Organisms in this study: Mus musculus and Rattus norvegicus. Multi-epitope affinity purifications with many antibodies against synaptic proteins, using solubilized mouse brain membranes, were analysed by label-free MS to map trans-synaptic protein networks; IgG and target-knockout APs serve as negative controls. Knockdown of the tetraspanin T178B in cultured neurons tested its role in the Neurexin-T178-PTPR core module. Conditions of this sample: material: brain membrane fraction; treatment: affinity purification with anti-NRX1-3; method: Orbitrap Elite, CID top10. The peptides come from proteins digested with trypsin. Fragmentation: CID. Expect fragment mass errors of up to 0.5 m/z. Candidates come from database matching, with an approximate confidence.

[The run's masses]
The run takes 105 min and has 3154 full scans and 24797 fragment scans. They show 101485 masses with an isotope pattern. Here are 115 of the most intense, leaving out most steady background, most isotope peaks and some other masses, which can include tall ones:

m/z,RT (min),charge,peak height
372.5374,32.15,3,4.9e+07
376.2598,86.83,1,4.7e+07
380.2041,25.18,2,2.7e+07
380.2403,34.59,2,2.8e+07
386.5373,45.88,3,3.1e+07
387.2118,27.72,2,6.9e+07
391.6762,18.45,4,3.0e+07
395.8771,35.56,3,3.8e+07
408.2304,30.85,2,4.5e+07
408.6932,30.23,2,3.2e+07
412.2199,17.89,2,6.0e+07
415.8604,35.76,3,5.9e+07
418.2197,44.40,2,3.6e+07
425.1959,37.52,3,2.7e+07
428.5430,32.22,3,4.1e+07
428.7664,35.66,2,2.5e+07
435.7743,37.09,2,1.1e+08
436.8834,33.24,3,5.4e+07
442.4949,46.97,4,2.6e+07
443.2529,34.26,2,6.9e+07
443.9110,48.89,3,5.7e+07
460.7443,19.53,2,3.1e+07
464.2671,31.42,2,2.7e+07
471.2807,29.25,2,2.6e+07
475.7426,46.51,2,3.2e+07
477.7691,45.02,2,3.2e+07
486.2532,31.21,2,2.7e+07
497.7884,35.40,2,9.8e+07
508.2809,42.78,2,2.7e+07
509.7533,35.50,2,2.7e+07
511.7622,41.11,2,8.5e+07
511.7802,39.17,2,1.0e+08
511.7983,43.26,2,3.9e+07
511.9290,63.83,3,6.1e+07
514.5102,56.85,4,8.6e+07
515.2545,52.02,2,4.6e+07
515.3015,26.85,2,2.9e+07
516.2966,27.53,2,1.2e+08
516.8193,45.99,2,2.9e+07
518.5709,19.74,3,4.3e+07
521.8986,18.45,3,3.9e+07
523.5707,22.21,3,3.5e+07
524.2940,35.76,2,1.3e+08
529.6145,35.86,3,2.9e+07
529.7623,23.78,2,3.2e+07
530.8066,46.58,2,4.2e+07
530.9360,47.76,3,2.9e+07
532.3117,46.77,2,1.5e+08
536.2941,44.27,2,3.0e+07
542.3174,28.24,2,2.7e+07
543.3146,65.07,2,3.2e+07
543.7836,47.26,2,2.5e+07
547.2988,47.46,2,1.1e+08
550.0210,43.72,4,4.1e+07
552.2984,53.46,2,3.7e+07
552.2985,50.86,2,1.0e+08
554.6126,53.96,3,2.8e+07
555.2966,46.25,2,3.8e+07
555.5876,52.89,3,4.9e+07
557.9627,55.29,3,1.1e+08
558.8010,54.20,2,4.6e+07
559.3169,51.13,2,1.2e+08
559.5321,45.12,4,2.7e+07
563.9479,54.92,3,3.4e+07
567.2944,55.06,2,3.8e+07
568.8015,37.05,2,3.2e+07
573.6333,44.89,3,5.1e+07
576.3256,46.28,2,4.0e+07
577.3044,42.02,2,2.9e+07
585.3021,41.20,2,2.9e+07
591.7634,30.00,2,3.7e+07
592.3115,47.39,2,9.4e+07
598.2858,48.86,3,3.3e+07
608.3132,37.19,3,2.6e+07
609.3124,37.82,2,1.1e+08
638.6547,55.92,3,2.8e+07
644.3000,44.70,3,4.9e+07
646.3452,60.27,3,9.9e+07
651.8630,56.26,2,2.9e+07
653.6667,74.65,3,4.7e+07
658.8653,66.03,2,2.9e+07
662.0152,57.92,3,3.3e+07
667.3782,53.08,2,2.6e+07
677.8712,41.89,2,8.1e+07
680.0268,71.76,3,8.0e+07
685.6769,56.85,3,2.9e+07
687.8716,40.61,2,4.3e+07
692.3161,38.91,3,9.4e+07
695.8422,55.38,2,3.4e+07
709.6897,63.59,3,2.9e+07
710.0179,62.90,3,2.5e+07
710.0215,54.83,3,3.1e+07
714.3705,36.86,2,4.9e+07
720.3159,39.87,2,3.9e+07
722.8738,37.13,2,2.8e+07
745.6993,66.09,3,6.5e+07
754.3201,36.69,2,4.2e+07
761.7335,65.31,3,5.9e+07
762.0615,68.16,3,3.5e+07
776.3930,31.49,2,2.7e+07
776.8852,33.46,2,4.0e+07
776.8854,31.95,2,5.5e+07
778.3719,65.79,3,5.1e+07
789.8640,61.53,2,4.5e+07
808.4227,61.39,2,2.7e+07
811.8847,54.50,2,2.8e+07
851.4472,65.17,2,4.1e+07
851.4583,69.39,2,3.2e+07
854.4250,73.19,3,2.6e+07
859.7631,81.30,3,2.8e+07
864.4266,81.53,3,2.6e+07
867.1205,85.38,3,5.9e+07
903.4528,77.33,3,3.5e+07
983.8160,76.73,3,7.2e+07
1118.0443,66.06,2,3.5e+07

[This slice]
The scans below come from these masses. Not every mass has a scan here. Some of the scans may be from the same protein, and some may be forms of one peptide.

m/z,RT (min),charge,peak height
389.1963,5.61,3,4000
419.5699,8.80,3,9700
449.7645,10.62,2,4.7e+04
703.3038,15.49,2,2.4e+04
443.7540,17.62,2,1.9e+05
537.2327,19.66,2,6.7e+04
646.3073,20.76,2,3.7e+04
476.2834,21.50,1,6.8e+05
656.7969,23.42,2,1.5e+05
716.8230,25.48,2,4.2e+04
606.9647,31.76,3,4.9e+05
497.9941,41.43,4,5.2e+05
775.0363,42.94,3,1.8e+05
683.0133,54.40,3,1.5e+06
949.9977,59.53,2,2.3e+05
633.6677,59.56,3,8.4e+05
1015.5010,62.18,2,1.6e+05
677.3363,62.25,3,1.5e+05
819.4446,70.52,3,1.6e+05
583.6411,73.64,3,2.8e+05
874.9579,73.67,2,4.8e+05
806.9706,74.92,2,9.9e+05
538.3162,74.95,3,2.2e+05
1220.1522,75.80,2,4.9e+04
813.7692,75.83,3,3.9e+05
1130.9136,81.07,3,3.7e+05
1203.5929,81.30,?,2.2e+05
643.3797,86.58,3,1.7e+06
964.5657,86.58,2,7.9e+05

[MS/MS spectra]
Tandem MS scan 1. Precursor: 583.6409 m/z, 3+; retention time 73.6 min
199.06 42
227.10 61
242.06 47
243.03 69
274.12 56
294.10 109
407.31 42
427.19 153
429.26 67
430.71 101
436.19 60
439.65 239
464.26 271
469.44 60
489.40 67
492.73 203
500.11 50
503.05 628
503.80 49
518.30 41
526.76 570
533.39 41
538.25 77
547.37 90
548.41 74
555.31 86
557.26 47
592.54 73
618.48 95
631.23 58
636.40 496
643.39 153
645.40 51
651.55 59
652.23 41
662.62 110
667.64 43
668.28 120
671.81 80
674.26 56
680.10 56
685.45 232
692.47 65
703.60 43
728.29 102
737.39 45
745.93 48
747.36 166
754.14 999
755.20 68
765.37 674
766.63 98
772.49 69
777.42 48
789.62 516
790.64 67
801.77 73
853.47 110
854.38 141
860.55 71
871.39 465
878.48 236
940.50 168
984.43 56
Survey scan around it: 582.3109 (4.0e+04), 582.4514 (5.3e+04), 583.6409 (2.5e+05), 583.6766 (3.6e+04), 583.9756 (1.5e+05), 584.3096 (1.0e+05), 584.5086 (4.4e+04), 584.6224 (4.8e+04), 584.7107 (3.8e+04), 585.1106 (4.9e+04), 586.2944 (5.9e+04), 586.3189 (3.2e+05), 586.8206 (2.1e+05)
Fragment annotation:
294.10  y2 +FK
407.31  y3 +I
464.26  y4 +G
636.40  y6 +AT
765.37  y7 +E
878.48  y8 +L
439.65  y8^2+
489.40  y9^2+ +V
685.45  b6
871.39  b8 +SV
436.19  b8^2+
984.43  b9 +L
492.73  b9^2+
557.26  b10^2+ +E
643.39  b12^2+ +AT
671.81  b13^2+ +G
728.29  b14^2+ +I
547.37  y5-18
747.36  y7-18
430.71  y8-18^2+
668.28  b6-17
853.47  b8-18
854.38  b8-17
427.19  b8-18^2+
Hits:
* LNDNDISVLEATGIFK (prob. 0.99)
Source protein: Slit homolog 3 protein (Slit3, Q9WVB4)

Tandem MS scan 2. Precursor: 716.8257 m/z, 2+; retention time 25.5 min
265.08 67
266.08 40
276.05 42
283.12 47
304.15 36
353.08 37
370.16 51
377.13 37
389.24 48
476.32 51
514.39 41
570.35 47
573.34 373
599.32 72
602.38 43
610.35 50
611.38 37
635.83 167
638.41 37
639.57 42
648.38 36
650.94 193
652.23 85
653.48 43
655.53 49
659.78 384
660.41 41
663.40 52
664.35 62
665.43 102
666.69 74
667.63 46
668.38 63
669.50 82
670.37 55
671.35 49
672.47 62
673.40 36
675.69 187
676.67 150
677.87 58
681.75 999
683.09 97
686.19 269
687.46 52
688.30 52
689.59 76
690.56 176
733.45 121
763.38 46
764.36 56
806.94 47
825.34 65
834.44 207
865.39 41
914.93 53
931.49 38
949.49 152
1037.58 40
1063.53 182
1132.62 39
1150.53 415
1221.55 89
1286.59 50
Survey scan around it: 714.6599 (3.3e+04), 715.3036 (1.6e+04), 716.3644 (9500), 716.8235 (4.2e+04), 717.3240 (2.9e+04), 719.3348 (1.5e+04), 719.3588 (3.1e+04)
Fragment annotation:
389.24  y3 +LEK
476.32  y4 +S
573.34  y5 +P
733.45  y6 +C(+57.02)
834.44  y7 +T
949.49  y8 +D
1063.53  y9 +N
1150.53  y10 +S
1221.55  y11 +A
659.78  y12^2+ +P
283.12  b3 +NPA
370.16  b4 +S
599.32  b6 +ND
1286.59  b12
931.49  y8-18
1132.62  y10-18
650.94  y12-18^2+
265.08  b3-18
Hits:
* NPASNDTC(+57.02)PSLEK (prob. 0.99)
Source protein: Junctophilin-1 (Jph1, Q9ET80)

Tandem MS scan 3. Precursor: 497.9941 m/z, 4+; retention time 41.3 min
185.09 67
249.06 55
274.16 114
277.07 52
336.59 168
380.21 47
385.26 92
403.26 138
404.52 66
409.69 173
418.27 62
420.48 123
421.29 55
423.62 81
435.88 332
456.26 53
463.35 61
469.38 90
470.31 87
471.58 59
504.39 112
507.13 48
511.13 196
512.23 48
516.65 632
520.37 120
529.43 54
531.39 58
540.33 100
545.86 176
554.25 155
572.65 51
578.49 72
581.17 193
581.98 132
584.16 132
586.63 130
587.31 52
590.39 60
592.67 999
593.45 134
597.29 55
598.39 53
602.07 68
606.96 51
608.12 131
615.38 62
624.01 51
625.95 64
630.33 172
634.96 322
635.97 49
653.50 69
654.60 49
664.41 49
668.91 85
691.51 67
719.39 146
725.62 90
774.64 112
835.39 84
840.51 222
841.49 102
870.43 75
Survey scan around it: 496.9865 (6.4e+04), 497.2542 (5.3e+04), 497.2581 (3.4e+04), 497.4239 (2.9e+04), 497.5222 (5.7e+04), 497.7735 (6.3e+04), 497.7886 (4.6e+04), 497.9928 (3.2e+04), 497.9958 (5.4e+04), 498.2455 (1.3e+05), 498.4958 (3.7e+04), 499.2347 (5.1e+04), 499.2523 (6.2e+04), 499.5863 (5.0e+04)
Fragment annotation:
274.16  y2 +VR
403.26  y3 +E
540.33  y4 +H
653.50  y5 +I
870.43  y7 +GC(+57.02)
435.88  y7^2+
504.39  y8^2+ +H
634.96  y11^2+ +GGF
423.62  y11^3+
691.51  y12^2+ +L
545.86  y14^3+ +RP
584.16  y15^3+ +D
511.13  b5
608.12  b6 +P
835.39  b9 +LGG
418.27  b9^2+
668.91  b13^2+
725.62  b14^2+ +I
385.26  y3-18
512.23  b5 isotope
Hits:
* (-17.03)-QGADRPLGGFHGC(+57.02)IHEVR (prob. 0.99)
Source protein: Slit homolog 3 protein (Slit3, Q9WVB4)

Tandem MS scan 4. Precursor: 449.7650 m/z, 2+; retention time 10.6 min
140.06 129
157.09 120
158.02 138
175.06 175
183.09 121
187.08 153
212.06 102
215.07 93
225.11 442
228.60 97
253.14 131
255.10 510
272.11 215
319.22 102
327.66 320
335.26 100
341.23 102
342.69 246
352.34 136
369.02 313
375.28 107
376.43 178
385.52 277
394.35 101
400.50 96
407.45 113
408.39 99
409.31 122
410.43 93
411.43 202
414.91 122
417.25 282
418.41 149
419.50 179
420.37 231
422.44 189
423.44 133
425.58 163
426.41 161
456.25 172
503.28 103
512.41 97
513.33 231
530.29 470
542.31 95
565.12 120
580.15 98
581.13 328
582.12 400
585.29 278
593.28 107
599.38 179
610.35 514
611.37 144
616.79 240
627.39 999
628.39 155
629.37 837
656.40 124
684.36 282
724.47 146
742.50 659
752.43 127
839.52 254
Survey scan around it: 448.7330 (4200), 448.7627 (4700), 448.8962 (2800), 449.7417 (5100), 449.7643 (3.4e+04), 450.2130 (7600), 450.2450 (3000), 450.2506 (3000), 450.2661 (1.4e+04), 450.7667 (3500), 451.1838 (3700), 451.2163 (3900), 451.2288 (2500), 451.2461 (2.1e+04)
Fragment annotation:
175.06  y1 +R
272.11  y2 +P
530.29  y5 +SGN
629.37  y6 +V
742.50  y7 +I
456.25  b4
513.33  b5 +G
627.39  b6 +N
724.47  b7 +P
157.09  y1-18
253.14  b2-17
352.34  b3-17
610.35  b6-17
341.23  a3
628.39  b6 isotope
Hits:
* RIVSGNPR (prob. 0.99)
Source protein: Slit homolog 3 protein (Slit3, Q9WVB4)

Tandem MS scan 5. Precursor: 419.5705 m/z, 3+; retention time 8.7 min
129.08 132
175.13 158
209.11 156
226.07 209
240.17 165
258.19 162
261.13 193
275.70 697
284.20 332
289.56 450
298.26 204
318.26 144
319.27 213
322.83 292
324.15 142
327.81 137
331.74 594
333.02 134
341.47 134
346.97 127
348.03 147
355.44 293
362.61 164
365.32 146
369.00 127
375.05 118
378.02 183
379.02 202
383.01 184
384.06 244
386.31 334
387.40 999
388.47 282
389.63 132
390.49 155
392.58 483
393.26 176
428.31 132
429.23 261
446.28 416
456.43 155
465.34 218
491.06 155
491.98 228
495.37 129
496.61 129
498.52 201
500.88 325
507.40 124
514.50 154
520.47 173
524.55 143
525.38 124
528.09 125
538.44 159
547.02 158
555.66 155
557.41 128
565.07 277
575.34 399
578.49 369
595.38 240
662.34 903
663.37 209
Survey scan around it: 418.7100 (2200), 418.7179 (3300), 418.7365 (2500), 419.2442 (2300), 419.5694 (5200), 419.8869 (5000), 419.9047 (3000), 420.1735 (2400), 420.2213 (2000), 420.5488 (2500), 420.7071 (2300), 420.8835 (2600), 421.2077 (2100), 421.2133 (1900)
Fragment annotation:
318.26  y3 +NGK
446.28  y4 +Q
575.34  y5 +E
662.34  y6 +S
331.74  y6^2+
500.88  y10^2+
565.07  y11^2+ +K
595.38  b6
298.26  b6^2+
465.34  y9^2+ or b5-17
663.37  y6 isotope
Hits:
* KKAPGLSEQNGK (prob. 0.99)
Source protein: Regulating synaptic membrane exocytosis protein 1 (Rims1, Q99NE5)

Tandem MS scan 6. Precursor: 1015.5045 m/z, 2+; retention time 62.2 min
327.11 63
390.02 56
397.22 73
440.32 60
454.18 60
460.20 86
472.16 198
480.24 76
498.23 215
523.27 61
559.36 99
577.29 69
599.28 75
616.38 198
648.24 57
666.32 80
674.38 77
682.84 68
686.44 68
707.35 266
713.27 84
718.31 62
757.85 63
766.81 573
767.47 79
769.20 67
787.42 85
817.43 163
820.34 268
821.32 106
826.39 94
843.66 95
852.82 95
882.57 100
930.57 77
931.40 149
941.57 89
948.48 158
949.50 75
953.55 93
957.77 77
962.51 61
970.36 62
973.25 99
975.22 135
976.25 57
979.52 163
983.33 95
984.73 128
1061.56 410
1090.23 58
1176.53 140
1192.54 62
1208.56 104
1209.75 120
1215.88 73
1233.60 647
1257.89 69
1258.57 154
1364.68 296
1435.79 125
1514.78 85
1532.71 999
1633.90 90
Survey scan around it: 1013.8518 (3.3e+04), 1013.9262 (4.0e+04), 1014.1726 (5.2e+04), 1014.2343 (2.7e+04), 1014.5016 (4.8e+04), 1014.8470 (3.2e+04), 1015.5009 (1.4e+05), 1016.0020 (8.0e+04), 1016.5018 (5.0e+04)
Fragment annotation:
707.35  y6
820.34  y7 +I
948.48  y8 +Q
1061.56  y9 +I
1176.53  y10 +D
1233.60  y11 +G
1364.68  y12 +M
682.84  y12^2+
1435.79  y13 +A
718.31  y13^2+
1532.71  y14 +P
766.81  y14^2+
1633.90  y15 +T
817.43  y15^2+
852.82  y16^2+ +A
397.22  b4
498.23  b5 +T
666.32  b7 +PA
930.57  y8-18
931.40  y8-17
1514.78  y14-18
757.85  y14-18^2+
480.24  b5-18
577.29  b6-18
648.24  b7-18
1192.54  b12-18
826.39  a9
821.32  y7 isotope
949.50  y8 isotope
Hits:
* (-17.03)-QTLATPAMGDIQIGMEDKK (prob. 0.99)
Source protein: Regulating synaptic membrane exocytosis protein 1 (Rims1, Q99NE5)

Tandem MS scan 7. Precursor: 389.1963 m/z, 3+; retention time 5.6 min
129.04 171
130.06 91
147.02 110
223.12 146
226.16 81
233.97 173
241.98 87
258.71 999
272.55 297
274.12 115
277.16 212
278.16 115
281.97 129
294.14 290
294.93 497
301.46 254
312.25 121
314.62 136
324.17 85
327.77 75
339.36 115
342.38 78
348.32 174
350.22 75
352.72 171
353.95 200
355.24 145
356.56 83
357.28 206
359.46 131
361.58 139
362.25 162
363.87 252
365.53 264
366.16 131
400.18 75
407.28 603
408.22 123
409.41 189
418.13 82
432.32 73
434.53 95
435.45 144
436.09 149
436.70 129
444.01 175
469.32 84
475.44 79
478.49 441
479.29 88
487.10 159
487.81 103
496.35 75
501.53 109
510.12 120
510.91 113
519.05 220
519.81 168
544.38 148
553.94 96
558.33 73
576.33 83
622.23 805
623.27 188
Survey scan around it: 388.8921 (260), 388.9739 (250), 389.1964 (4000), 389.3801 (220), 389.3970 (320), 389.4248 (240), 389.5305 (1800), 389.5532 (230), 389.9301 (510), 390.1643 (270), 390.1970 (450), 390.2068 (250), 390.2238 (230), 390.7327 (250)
Fragment annotation:
147.02  y1 +K
233.97  y2 +S
436.09  y4 +SS(+27.99)
622.23  y6 +GE
294.14  b2 +RH
407.28  b3 +I
544.38  b4 +H
409.41  b7^2+ +GES
496.35  y9-18^2+
400.18  b7-18^2+
129.04  a1 or y1-18
408.22  b3 isotope
623.27  y6 isotope
Hits:
* RHIHGESS(+27.99)SK (prob. 0.55)
* RHIHGES(+27.99)SSK (prob. 0.20)
* RHIHGESSS(+27.99)K (prob. 0.15)
Source protein: Regulating synaptic membrane exocytosis protein 1 (Rims1, Q99NE5)

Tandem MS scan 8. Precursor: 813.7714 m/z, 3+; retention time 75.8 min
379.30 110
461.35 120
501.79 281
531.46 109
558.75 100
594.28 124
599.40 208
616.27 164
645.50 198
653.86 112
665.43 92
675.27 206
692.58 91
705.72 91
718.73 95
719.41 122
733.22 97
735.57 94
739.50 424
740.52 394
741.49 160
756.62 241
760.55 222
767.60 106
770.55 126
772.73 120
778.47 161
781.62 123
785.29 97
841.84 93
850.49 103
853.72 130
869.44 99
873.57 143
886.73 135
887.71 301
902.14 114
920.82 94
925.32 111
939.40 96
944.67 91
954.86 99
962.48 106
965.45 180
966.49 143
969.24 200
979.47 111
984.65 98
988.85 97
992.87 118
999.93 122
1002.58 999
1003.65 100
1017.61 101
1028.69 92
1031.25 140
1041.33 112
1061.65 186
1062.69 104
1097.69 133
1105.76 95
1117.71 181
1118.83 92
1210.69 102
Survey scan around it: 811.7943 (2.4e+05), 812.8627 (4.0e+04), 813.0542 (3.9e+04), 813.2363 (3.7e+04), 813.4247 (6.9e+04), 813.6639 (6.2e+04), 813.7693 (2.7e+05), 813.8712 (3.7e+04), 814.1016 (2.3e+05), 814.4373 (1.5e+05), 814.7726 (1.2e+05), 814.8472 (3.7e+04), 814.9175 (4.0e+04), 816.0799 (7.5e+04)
Fragment annotation:
616.27  y6
1002.58  y10
902.14  y18^2+
1031.25  y21^2+ +GSN
379.30  b4
1210.69  b12
719.41  b15^2+ +GGI
1041.33  b22^2+
599.40  y6-17
1097.69  b11 or y11-18
1003.65  y10 isotope
Hits:
* (-17.03)-QPAVGSNSPLYLGGIPTSTGLSALR (prob. 0.90)
Source protein: Slit homolog 3 protein (Slit3, Q9WVB4)

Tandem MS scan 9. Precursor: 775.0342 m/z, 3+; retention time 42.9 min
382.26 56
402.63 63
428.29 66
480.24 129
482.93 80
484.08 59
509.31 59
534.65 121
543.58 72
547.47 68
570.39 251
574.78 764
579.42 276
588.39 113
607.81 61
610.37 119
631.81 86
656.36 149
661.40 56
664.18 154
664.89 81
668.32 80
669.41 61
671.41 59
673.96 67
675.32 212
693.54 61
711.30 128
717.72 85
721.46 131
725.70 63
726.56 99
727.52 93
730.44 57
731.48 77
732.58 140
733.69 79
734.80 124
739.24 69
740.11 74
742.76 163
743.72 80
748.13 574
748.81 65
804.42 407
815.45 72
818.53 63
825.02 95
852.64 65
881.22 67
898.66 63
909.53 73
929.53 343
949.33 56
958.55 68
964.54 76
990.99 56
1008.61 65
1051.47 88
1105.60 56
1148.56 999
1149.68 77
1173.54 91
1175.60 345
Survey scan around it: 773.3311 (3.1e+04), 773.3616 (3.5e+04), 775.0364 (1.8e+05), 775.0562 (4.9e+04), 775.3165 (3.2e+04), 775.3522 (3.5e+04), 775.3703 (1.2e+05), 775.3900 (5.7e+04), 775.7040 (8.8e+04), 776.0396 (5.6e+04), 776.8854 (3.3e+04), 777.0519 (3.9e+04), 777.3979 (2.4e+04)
Fragment annotation:
480.24  y4
804.42  y7 +PNI
964.54  y8 +C(+57.02)
1051.47  y9 +S
1148.56  y10 +P
574.78  y10^2+
610.37  y11^2+ +A
825.02  y16^2+
675.32  b5
509.31  b9^2+
1175.60  b11 +SA
588.39  b11^2+
579.42  b11-18^2+
1149.68  y10 isotope
Hits:
* RLNYQTPGSSAPSC(+57.02)PNISSMR (prob. 0.99)
Source protein: Receptor-type tyrosine-protein phosphatase F (Ptprf, F6Y3V0)

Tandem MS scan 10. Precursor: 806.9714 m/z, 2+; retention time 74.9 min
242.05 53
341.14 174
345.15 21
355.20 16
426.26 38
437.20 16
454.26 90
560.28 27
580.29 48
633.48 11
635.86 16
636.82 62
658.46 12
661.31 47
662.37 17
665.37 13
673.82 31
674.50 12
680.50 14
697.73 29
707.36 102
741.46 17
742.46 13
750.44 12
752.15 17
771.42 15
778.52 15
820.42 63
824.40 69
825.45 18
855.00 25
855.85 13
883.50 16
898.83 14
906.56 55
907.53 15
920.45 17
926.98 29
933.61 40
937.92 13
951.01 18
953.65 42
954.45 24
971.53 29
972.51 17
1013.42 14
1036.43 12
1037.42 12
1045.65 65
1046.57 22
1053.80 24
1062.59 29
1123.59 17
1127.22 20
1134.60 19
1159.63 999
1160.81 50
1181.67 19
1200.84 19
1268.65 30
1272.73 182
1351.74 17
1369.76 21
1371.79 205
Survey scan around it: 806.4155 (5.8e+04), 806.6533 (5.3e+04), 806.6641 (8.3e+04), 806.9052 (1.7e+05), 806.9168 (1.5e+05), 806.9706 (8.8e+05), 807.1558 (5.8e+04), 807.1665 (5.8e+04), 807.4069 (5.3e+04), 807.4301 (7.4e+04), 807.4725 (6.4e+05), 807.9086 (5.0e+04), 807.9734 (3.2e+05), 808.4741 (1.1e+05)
Fragment annotation:
345.15  y3 +TPK
560.28  y5 +QS
707.36  y6 +F
820.42  y7 +L
933.61  y8 +L
1062.59  y9 +E
1159.63  y10 +P
580.29  y10^2+
1272.73  y11 +L
636.82  y11^2+
1371.79  y12 +V
242.05  b2 +LQ
341.14  b3 +V
454.26  b4 +L
906.56  b8
1053.80  b9 +F
1181.67  b10 +Q
1268.65  b11 +S
1369.76  b12 +T
1045.65  y9-17
426.26  a4
907.53  b8 isotope
1046.57  y9-17 isotope
1160.81  y10 isotope
Hits:
* LQVLPELLFQSTPK (prob. 0.99)
Source protein: Slit homolog 3 protein (Slit3, Q9WVB4)

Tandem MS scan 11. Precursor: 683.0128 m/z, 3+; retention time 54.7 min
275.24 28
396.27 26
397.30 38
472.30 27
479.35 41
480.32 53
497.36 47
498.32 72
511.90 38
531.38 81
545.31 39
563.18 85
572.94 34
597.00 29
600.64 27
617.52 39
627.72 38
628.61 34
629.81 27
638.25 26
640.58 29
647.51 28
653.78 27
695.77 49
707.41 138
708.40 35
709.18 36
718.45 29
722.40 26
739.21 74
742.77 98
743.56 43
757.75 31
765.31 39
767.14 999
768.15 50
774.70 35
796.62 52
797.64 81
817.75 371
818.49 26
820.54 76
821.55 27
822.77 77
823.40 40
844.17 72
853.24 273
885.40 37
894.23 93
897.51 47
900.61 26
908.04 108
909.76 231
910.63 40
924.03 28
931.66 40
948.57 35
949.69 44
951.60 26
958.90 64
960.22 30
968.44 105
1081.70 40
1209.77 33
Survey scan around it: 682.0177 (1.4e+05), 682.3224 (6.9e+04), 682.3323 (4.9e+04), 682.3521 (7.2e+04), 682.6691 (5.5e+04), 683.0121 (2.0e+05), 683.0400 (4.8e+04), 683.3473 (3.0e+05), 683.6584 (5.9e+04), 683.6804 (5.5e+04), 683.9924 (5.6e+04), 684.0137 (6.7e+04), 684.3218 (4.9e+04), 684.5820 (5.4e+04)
Compared with scan 6, this peptide measures about 17.02 Da heavier. Recurring here: scan 6's y6, y8, y13^2+, y14^2+, y15^2+ and y16^2+.
Fragment annotation:
275.24  y2 +KK
707.41  y6
948.57  y8 +QI
531.38  y9^2+ +I
617.52  y11^2+ +GD
718.45  y13^2+ +AM
767.14  y14^2+ +P
817.75  y15^2+ +T
853.24  y16^2+ +A
909.76  y17^2+ +L
960.22  y18^2+ +T
563.18  y16-18^3+
396.27  b4-18
497.36  b5-18
968.44  b10-18
708.40  y6 isotope
Hits:
* QTLATPAMGDIQIGMEDKK (prob. 0.99)
Source protein: Regulating synaptic membrane exocytosis protein 1 (Rims1, Q99NE5)

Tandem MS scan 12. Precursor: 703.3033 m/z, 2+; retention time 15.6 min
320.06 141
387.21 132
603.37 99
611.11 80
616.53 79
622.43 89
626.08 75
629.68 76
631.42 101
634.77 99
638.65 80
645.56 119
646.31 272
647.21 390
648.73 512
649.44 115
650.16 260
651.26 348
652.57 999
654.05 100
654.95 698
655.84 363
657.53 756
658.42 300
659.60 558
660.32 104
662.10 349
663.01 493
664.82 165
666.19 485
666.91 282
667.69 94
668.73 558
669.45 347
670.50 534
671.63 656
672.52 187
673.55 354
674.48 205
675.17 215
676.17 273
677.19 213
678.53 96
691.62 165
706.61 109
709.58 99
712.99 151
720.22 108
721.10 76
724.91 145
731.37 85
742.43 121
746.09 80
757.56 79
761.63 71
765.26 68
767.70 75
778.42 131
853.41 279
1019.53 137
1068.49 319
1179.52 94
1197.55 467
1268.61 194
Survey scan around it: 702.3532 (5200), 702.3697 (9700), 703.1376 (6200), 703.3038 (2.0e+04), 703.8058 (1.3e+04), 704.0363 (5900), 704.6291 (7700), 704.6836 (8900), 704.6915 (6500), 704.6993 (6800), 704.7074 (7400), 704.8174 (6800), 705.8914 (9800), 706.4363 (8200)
Fragment annotation:
387.21  y3 +PDR
603.37  y5 +SE
853.41  y7 +YS
1068.49  y9 +SQ
1197.55  y10 +E
1268.61  y11 +A
634.77  y11^2+
1019.53  b9
616.53  b11^2+ +PD
1179.52  y10-18
626.08  y11-18^2+
320.06  b3-18
Hits:
* HAESQYSSEPDR (prob. 0.90)
Source protein: a variant or close relative of Regulating synaptic membrane exocytosis protein 1 (Rims1, Q99NE5)

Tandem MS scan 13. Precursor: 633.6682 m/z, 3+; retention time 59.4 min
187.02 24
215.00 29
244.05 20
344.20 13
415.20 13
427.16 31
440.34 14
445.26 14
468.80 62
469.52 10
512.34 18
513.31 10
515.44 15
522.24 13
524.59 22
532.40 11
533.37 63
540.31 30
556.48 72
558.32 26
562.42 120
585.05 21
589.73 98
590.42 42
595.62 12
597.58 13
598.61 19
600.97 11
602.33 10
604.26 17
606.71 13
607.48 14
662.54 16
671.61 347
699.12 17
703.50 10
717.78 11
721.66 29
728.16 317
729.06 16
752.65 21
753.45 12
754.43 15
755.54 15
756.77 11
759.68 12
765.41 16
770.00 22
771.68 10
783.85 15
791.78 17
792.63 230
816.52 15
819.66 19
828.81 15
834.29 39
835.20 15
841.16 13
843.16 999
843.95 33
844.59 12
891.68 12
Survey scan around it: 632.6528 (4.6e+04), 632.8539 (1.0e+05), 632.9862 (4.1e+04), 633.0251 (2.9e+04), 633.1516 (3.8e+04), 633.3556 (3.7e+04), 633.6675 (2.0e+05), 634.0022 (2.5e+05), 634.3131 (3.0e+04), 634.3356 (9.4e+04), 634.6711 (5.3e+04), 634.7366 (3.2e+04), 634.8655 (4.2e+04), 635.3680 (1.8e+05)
Fragment annotation:
244.05  y2 +PK
468.80  y9^2+
533.37  y10^2+ +E
589.73  y11^2+ +L
671.61  y12^2+ +Y
728.16  y13^2+ +L
792.63  y14^2+ +E
843.16  y15^2+ +T
562.42  y15^3+
215.00  b2 +DV
558.32  b5 +TEL
834.29  b7 +YL
427.16  b4-18
187.02  a2
835.20  b7 isotope
Hits:
* DVTELYLEGNHLTAVPK (prob. 0.99)
Source protein: Slit homolog 3 protein (Slit3, Q9WVB4)

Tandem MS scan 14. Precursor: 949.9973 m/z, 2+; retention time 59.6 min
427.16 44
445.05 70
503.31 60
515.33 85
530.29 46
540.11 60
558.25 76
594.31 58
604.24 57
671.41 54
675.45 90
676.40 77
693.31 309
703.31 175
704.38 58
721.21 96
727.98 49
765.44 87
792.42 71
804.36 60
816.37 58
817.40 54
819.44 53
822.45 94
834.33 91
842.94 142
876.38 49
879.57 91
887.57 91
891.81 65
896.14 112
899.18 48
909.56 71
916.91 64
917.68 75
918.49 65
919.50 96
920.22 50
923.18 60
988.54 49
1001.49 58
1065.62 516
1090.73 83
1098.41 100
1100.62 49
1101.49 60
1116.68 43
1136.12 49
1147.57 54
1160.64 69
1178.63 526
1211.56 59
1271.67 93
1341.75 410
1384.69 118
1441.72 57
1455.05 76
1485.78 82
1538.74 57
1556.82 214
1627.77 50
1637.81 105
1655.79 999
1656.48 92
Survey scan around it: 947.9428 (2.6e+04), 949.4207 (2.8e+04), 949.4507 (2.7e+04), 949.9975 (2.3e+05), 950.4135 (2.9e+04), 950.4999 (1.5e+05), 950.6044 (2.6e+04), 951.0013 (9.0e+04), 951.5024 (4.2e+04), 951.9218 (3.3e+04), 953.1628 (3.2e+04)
The same neutral mass as scan 13, at another charge and at about the same time. The peaks in common include that scan's b5, b7, y12^2+, y13^2+, y14^2+ and y15^2+.
Fragment annotation:
515.33  y5
765.44  y7 +HL
879.57  y8 +N
1065.62  y10 +EG
1178.63  y11 +L
1341.75  y12 +Y
671.41  y12^2+
727.98  y13^2+ +L
792.42  y14^2+ +E
842.94  y15^2+ +T
558.25  b5
721.21  b6 +Y
834.33  b7 +L
1271.67  b11
1384.69  b12 +L
1485.78  b13 +T
1556.82  b14 +A
1655.79  b15 +V
919.50  y9-17
1160.64  y11-18
427.16  b4-18
703.31  b6-18
816.37  b7-18
1116.68  b10-18
1538.74  b14-18
1637.81  b15-18
530.29  a5
693.31  b12^2+ or a6
704.38  b6-18 isotope
Hits:
* DVTELYLEGNHLTAVPK (prob. 0.99)
Source protein: Slit homolog 3 protein (Slit3, Q9WVB4)

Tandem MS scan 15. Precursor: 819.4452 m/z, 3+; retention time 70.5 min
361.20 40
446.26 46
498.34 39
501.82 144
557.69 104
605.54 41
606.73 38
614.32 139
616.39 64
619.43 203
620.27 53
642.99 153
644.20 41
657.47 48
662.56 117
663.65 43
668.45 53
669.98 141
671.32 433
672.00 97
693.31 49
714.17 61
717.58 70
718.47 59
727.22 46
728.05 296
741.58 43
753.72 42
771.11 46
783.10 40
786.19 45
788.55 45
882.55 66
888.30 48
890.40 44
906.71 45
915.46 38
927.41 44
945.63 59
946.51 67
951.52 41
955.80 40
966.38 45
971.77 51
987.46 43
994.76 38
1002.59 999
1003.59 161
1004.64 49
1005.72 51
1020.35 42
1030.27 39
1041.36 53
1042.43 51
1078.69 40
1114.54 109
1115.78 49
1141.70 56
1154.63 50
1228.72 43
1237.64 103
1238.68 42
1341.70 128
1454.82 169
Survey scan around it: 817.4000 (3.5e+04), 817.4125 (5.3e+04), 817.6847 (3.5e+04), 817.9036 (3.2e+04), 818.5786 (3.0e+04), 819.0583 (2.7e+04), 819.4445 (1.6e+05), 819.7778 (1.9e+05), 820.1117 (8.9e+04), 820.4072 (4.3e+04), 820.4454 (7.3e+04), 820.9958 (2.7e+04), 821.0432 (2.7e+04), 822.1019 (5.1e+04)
Relative to scan 8, this peptide measures about 17.02 Da heavier. Shared peaks include that scan's y6 and y10. Shifted by that mass, divided by the ion's charge: that scan's b15^2+ to 728.05.
Fragment annotation:
446.26  y4
616.39  y6 +GL
717.58  y7 +T
1002.59  y10 +PTS
501.82  y10^2+
672.00  y14^2+
951.52  b10
1114.54  b11 +Y
614.32  b12^2+ +L
642.99  b13^2+ +G
1341.70  b14 +G
671.32  b14^2+
1454.82  b15 +I
728.05  b15^2+
1141.70  b24^2+
1154.63  y12-18
662.56  b14-18^2+
1003.59  y10 isotope
Hits:
* QPAVGSNSPLYLGGIPTSTGLSALR (prob. 0.90)
Source protein: Slit homolog 3 protein (Slit3, Q9WVB4)

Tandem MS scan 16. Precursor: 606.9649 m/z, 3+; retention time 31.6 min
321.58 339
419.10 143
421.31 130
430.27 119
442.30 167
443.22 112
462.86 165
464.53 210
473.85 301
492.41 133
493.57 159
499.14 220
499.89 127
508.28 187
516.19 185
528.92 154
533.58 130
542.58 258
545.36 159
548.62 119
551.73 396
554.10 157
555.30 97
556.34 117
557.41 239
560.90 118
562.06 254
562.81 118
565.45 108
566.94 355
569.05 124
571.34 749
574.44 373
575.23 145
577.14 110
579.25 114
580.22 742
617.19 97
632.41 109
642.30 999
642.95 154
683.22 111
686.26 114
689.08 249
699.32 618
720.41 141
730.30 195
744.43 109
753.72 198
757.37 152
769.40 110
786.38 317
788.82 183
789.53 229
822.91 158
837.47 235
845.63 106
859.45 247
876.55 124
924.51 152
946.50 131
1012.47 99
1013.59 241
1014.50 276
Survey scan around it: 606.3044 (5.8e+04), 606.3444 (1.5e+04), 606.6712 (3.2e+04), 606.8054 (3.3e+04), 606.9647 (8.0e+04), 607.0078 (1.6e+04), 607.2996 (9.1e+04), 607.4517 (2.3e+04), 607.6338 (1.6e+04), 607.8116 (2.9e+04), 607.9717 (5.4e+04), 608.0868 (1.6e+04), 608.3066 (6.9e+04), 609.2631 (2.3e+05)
Fragment annotation:
642.30  y5
321.58  y5^2+
699.32  y6 +G
786.38  y7 +S
689.08  y13^2+
617.19  b6
730.30  b7 +L
859.45  b8 +E
946.50  b9 +S
473.85  b9^2+
560.90  b11^2+ +SS
686.26  b14^2+ +GPP
551.73  b11-18^2+
580.22  b12-18^2+
430.27  b8^2+ or y3-18
545.36  y10^2+ or y4
822.91  b16^2+ or y16-18^2+
Hits:
* RASQSSLESSSGPPC(+57.02)IR (prob. 0.99)
Source protein: Regulating synaptic membrane exocytosis protein 1 (Rims1, Q99NE5)

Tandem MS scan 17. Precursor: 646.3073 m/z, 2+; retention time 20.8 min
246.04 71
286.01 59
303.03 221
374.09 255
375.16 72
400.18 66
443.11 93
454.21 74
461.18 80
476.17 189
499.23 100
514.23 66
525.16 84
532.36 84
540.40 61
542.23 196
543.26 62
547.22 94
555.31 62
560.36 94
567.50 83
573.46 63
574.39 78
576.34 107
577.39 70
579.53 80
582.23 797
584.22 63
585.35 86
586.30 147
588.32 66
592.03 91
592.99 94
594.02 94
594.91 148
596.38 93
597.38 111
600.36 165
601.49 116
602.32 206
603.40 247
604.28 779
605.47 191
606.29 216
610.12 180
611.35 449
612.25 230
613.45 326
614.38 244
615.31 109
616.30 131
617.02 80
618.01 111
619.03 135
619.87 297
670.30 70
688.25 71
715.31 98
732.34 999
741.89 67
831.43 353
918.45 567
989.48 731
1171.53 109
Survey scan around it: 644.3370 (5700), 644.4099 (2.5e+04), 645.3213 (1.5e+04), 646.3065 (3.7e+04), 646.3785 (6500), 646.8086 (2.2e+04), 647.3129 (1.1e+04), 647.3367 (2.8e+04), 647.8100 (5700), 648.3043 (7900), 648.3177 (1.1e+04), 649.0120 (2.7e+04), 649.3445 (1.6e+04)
Fragment annotation:
246.04  y2 +AR
375.16  y3 +E
476.17  y4 +T
547.22  y5 +A
604.28  y6 +G
732.34  y7 +Q
831.43  y8 +V
918.45  y9 +S
989.48  y10 +A
303.03  b2 +C(+71.04)Q
374.09  b3 +A
461.18  b4 +S
560.36  b5 +V
688.25  b6 +Q
586.30  y6-18
715.31  y7-17
286.01  b2-17
443.11  b4-18
542.23  b5-18
670.30  b6-18
605.47  y6 isotope
Hits:
* C(+71.04)QASVQGATEAR (prob. 0.70)
* something else (prob. 0.30)
Source protein: Protein O-linked-mannose beta-1,4-N-acetylglucosaminyltransferase 2 (Pomgnt2, Q8BW41), if the peptide is right

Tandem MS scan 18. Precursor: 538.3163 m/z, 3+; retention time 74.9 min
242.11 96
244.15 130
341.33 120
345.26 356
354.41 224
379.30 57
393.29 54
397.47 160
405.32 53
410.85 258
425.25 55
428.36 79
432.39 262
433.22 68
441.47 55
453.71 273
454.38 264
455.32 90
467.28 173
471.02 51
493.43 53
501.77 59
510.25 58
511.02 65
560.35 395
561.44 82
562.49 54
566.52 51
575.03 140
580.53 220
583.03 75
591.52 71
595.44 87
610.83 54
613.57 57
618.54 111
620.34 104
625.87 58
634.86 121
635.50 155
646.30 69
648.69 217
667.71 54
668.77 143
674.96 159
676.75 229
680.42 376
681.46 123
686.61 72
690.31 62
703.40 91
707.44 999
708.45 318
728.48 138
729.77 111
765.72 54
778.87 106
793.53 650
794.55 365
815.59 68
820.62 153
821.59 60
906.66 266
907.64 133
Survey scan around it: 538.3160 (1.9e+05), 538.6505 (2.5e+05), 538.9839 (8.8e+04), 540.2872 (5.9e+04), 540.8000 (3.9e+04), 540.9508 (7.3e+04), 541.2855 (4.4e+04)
The same neutral mass as scan 10, at another charge and at about the same time. The peaks in common include scan 10's b3, b4, b8, y3, y5, y6, y7 and y10^2+.
Fragment annotation:
244.15  y2 +PK
345.26  y3 +T
432.39  y4 +S
560.35  y5 +Q
707.44  y6 +F
354.41  y6^2+
820.62  y7 +L
410.85  y7^2+
467.28  y8^2+ +L
580.53  y10^2+ +PE
686.61  y12^2+ +VL
242.11  b2 +LQ
341.33  b3 +V
454.38  b4 +L
680.42  b6 +PE
793.53  b7 +L
397.47  b7^2+
906.66  b8 +L
591.52  b10^2+ +FQ
634.86  b11^2+ +S
433.22  y4 isotope
455.32  b4 isotope
561.44  y5 isotope
681.46  b6 isotope
708.45  y6 isotope
794.55  b7 isotope
821.59  y7 isotope
907.64  b8 isotope
Hits:
* LQVLPELLFQSTPK (prob. 0.99)
Source protein: Slit homolog 3 protein (Slit3, Q9WVB4)

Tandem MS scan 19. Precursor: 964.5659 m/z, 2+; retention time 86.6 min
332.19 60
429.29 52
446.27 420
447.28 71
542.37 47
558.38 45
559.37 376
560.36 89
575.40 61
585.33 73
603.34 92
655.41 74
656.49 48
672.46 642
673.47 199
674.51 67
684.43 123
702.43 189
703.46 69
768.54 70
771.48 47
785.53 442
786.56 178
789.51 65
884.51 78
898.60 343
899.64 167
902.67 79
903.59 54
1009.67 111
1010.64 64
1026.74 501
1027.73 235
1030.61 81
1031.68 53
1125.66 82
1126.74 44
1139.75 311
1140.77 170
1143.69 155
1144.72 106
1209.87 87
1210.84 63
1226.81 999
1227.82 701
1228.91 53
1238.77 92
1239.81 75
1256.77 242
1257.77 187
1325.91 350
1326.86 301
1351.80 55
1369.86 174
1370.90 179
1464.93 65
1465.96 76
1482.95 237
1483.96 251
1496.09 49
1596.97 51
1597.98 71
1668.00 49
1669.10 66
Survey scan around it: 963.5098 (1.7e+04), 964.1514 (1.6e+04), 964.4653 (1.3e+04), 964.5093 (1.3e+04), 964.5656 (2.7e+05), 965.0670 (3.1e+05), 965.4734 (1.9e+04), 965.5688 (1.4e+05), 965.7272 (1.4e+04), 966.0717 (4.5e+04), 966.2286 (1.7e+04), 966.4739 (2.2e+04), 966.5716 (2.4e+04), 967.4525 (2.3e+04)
Fragment annotation:
332.19  y3 +ANK
446.27  y4 +N
559.37  y5 +L
672.46  y6 +L
785.53  y7 +L
898.60  y8 +L
1026.74  y9 +Q
1139.75  y10 +L
1226.81  y11 +S
1325.91  y12 +V
1496.09  y14 +GL
603.34  b6
702.43  b7 +V
789.51  b8 +S
902.67  b9 +L
1030.61  b10 +Q
1143.69  b11 +L
1256.77  b12 +L
1369.86  b13 +L
1482.95  b14 +L
1596.97  b15 +N
1668.00  b16 +A
429.29  y4-17
542.37  y5-17
655.41  y6-17
768.54  y7-17
1009.67  y9-17
585.33  b6-18
684.43  b7-18
771.48  b8-18
884.51  b9-18
1125.66  b11-18
1238.77  b12-18
1351.80  b13-18
1464.93  b14-18
1465.96  b14-17
575.40  a6
447.28  y4 isotope
560.36  y5 isotope
673.47  y6 isotope
703.46  b7 isotope
786.56  y7 isotope
899.64  y8 isotope
903.59  b9 isotope
1010.64  y9-17 isotope
1027.73  y9 isotope
1031.68  b10 isotope
1140.77  y10 isotope
1144.72  b11 isotope
1227.82  y11 isotope
1257.77  b12 isotope
1326.86  y12 isotope
1370.90  b13 isotope
1483.96  b14 isotope
Hits:
* GLFDGLVSLQLLLLNANK (prob. 0.99)
Source protein: Slit homolog 3 protein (Slit3, Q9WVB4)

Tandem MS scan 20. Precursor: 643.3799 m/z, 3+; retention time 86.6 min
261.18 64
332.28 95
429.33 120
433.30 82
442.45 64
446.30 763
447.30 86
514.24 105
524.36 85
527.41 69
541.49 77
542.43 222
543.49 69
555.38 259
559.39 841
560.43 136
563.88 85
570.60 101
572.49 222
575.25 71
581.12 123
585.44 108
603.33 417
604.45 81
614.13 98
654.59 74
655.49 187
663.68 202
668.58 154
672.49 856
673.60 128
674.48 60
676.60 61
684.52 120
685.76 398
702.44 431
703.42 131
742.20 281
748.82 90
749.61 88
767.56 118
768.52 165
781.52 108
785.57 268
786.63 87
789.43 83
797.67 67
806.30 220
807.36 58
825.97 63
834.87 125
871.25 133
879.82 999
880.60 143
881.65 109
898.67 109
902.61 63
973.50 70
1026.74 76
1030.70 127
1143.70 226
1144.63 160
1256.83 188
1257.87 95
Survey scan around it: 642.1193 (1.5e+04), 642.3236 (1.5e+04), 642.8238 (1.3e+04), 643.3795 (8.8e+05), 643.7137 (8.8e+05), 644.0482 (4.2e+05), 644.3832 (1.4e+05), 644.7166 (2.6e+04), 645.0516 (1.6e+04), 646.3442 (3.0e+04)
Same neutral mass as scan 19, in a different charge state and at about the same time. The peaks in common include that scan's b12, y3, y4, y5, y6, y7, y8 and y9.
Fragment annotation:
261.18  y2 +NK
332.28  y3 +A
446.30  y4 +N
559.39  y5 +L
672.49  y6 +L
785.57  y7 +L
898.67  y8 +L
1026.74  y9 +Q
514.24  y9^2+
570.60  y10^2+ +L
614.13  y11^2+ +S
663.68  y12^2+ +V
748.82  y14^2+ +GL
806.30  y15^2+ +D
879.82  y16^2+ +F
433.30  b4
603.33  b6 +GL
702.44  b7 +V
789.43  b8 +S
902.61  b9 +L
1030.70  b10 +Q
1143.70  b11 +L
572.49  b11^2+
1256.83  b12 +L
685.76  b13^2+ +L
742.20  b14^2+ +L
834.87  b16^2+ +NA
541.49  y5-18
767.56  y7-18
768.52  y7-17
585.44  b6-18
684.52  b7-18
676.60  b13-18^2+
447.30  y4 isotope
560.43  y5 isotope
604.45  b6 isotope
673.60  y6 isotope
703.42  b7 isotope
786.63  y7 isotope
1144.63  b11 isotope
1257.87  b12 isotope
Hits:
* GLFDGLVSLQLLLLNANK (prob. 0.99)
Source protein: Slit homolog 3 protein (Slit3, Q9WVB4)

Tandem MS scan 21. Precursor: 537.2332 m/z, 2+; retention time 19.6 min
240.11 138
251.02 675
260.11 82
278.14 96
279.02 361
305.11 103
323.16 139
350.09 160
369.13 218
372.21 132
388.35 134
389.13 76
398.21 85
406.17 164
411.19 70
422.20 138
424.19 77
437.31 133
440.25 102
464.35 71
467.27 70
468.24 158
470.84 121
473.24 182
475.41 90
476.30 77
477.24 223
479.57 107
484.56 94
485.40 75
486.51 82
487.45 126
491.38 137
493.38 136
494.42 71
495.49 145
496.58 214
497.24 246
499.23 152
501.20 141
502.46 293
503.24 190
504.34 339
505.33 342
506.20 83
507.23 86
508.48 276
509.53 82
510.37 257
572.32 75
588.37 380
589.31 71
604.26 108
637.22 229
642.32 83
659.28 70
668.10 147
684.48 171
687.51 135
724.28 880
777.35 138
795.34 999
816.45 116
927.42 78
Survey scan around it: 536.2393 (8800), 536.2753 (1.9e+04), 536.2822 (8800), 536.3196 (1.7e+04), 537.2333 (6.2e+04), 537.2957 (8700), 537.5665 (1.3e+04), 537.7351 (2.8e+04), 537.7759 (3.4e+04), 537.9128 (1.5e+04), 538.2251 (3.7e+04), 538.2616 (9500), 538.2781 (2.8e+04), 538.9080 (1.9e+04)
Fragment annotation:
305.11  y3 +ASK
406.17  y4 +T
477.24  y5 +A
637.22  y6 +C(+57.02)
724.28  y7 +S
795.34  y8 +A
398.21  y8^2+
279.02  b2 +DY
350.09  b3 +A
668.10  b6 +SC(+57.02)A
927.42  b9 +TAS
777.35  y8-18
251.02  a2
Hits:
* DYASC(+57.02)ATASK (prob. 0.99)
Source protein: Slit homolog 3 protein (Slit3, Q9WVB4)

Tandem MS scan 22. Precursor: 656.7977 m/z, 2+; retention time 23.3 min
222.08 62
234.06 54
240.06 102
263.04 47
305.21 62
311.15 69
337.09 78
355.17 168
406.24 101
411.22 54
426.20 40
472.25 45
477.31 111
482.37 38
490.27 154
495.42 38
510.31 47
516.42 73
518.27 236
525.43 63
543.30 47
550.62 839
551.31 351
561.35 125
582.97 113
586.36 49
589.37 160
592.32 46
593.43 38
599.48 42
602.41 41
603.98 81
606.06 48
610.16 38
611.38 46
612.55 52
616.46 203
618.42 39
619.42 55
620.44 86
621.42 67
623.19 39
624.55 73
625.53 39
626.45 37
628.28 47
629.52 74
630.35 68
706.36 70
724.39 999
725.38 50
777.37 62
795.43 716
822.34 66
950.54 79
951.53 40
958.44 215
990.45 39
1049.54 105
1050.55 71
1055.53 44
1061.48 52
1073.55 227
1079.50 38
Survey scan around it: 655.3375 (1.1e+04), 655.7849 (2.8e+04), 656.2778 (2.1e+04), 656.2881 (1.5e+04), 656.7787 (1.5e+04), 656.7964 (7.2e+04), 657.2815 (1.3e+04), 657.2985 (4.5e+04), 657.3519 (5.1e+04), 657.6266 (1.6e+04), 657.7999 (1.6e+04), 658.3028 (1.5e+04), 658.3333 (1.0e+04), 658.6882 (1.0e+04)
Relative to scan 21, the neutral mass is about 239.13 Da heavier. The peaks in common include scan 21's y3, y4, y5, y7 and y8. Moved by the same mass: that scan's b2 to 518.27 (b4 here), b3 to 589.37 (b5 here).
Fragment annotation:
234.06  y2 +SK
305.21  y3 +A
406.24  y4 +T
477.31  y5 +A
724.39  y7 +SC(+57.02)
795.43  y8 +A
958.44  y9 +Y
1073.55  y10 +D
240.06  b2 +(-17.03)-QK
355.17  b3 +D
518.27  b4 +Y
589.37  b5 +A
1079.50  b10
619.42  y6-18
706.36  y7-18
777.37  y8-18
1055.53  y10-18
222.08  b2-18
990.45  b9-18
1061.48  b10-18
490.27  a4
561.35  a5
725.38  y7 isotope
Hits:
* (-17.03)-QKDYASC(+57.02)ATASK (prob. 0.99)
Source protein: Slit homolog 3 protein (Slit3, Q9WVB4)

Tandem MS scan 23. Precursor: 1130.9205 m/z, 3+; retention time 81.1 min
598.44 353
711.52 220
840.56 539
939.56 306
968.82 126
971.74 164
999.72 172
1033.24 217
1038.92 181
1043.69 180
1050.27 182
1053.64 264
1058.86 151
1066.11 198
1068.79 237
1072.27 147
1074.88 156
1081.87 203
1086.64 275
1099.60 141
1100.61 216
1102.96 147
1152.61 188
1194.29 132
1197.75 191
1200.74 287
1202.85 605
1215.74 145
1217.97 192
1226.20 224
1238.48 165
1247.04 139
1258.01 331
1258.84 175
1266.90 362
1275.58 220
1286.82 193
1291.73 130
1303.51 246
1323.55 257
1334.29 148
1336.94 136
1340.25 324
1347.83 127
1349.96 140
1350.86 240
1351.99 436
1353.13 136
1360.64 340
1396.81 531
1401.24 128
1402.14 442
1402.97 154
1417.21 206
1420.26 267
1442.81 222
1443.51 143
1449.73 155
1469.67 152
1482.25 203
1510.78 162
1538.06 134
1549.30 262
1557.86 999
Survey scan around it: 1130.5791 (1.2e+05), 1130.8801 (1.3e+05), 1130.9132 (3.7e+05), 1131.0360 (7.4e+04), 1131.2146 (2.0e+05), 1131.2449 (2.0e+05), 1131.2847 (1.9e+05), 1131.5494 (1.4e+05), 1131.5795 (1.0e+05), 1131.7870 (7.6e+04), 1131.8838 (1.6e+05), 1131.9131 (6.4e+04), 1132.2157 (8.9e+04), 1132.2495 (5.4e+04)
Fragment annotation:
598.44  y6
711.52  y7 +L
840.56  y8 +E
939.56  y9 +V
1200.74  y11 +NF
1347.83  y12 +F
1510.78  y13 +Y
1102.96  y19^2+
1303.51  y23^2+
1360.64  y24^2+ +D
1417.21  y25^2+ +L
1557.86  y28^2+ +PAL
1081.87  y29^3+ +Q
1226.20  b21^2+
1275.58  b22^2+ +V
1340.25  b23^2+ +E
1396.81  b24^2+ +L
1266.90  b22-18^2+
1038.92  y18^2+ or y28^3+
1086.64  y10 or b10
1152.61  b20^2+ or y20^2+
Hits:
* FQPALLDLSTVEDHNAQYFNFVELPAAALR with an M+1 precursor (prob. 0.90)
Source protein: Protein O-linked-mannose beta-1,4-N-acetylglucosaminyltransferase 2 (Pomgnt2, Q8BW41)

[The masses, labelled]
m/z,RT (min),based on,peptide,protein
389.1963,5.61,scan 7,RHIHGESS(+27.99)SK (site uncertain),Rims1
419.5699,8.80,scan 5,KKAPGLSEQNGK,Rims1
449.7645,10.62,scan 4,RIVSGNPR,Slit3
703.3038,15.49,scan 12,HAESQYSSEPDR,a variant or close relative of Rims1
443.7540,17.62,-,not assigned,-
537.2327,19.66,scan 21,DYASC(+57.02)ATASK,Slit3
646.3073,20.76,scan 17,C(+71.04)QASVQGATEAR (uncertain),"Pomgnt2, if the peptide is right"
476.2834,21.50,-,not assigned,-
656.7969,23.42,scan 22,(-17.03)-QKDYASC(+57.02)ATASK,Slit3
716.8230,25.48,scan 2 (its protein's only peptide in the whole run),NPASNDTC(+57.02)PSLEK,Jph1 (rests on one peptide)
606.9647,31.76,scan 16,RASQSSLESSSGPPC(+57.02)IR,Rims1
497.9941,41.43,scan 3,(-17.03)-QGADRPLGGFHGC(+57.02)IHEVR,Slit3
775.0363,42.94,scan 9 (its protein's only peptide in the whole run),RLNYQTPGSSAPSC(+57.02)PNISSMR,Ptprf (rests on one peptide)
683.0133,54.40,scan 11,QTLATPAMGDIQIGMEDKK,Rims1
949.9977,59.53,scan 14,DVTELYLEGNHLTAVPK,Slit3
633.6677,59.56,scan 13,DVTELYLEGNHLTAVPK,Slit3
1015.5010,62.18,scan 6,(-17.03)-QTLATPAMGDIQIGMEDKK,Rims1
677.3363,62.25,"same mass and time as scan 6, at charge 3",(-17.03)-QTLATPAMGDIQIGMEDKK,Rims1
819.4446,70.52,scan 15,QPAVGSNSPLYLGGIPTSTGLSALR,Slit3
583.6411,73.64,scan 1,LNDNDISVLEATGIFK,Slit3
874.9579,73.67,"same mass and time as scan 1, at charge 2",LNDNDISVLEATGIFK,Slit3
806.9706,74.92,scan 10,LQVLPELLFQSTPK,Slit3
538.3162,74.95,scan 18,LQVLPELLFQSTPK,Slit3
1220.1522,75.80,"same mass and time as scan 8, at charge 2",(-17.03)-QPAVGSNSPLYLGGIPTSTGLSALR,Slit3
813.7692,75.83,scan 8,(-17.03)-QPAVGSNSPLYLGGIPTSTGLSALR,Slit3
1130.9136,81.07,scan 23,FQPALLDLSTVEDHNAQYFNFVELPAAALR with an M+1 precursor,Pomgnt2
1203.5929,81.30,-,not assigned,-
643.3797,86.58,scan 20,GLFDGLVSLQLLLLNANK,Slit3
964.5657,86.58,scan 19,GLFDGLVSLQLLLLNANK,Slit3

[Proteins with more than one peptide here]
- Scans 1, 3, 4, 8, 10, 13, 14, 15, 18, 19, 20, 21 and 22: 9 peptides of Slit homolog 3 protein (Slit3, Q9WVB4). These scans cover residues 121-134, 373-390, 539-554, 682-689, 753-769, 1268-1310 and 1461-1472 of its 1523 residues.
- Scans 5, 6, 7, 11, 12 and 16: 5 peptides of Regulating synaptic membrane exocytosis protein 1 (Rims1, Q99NE5) or of its close relatives.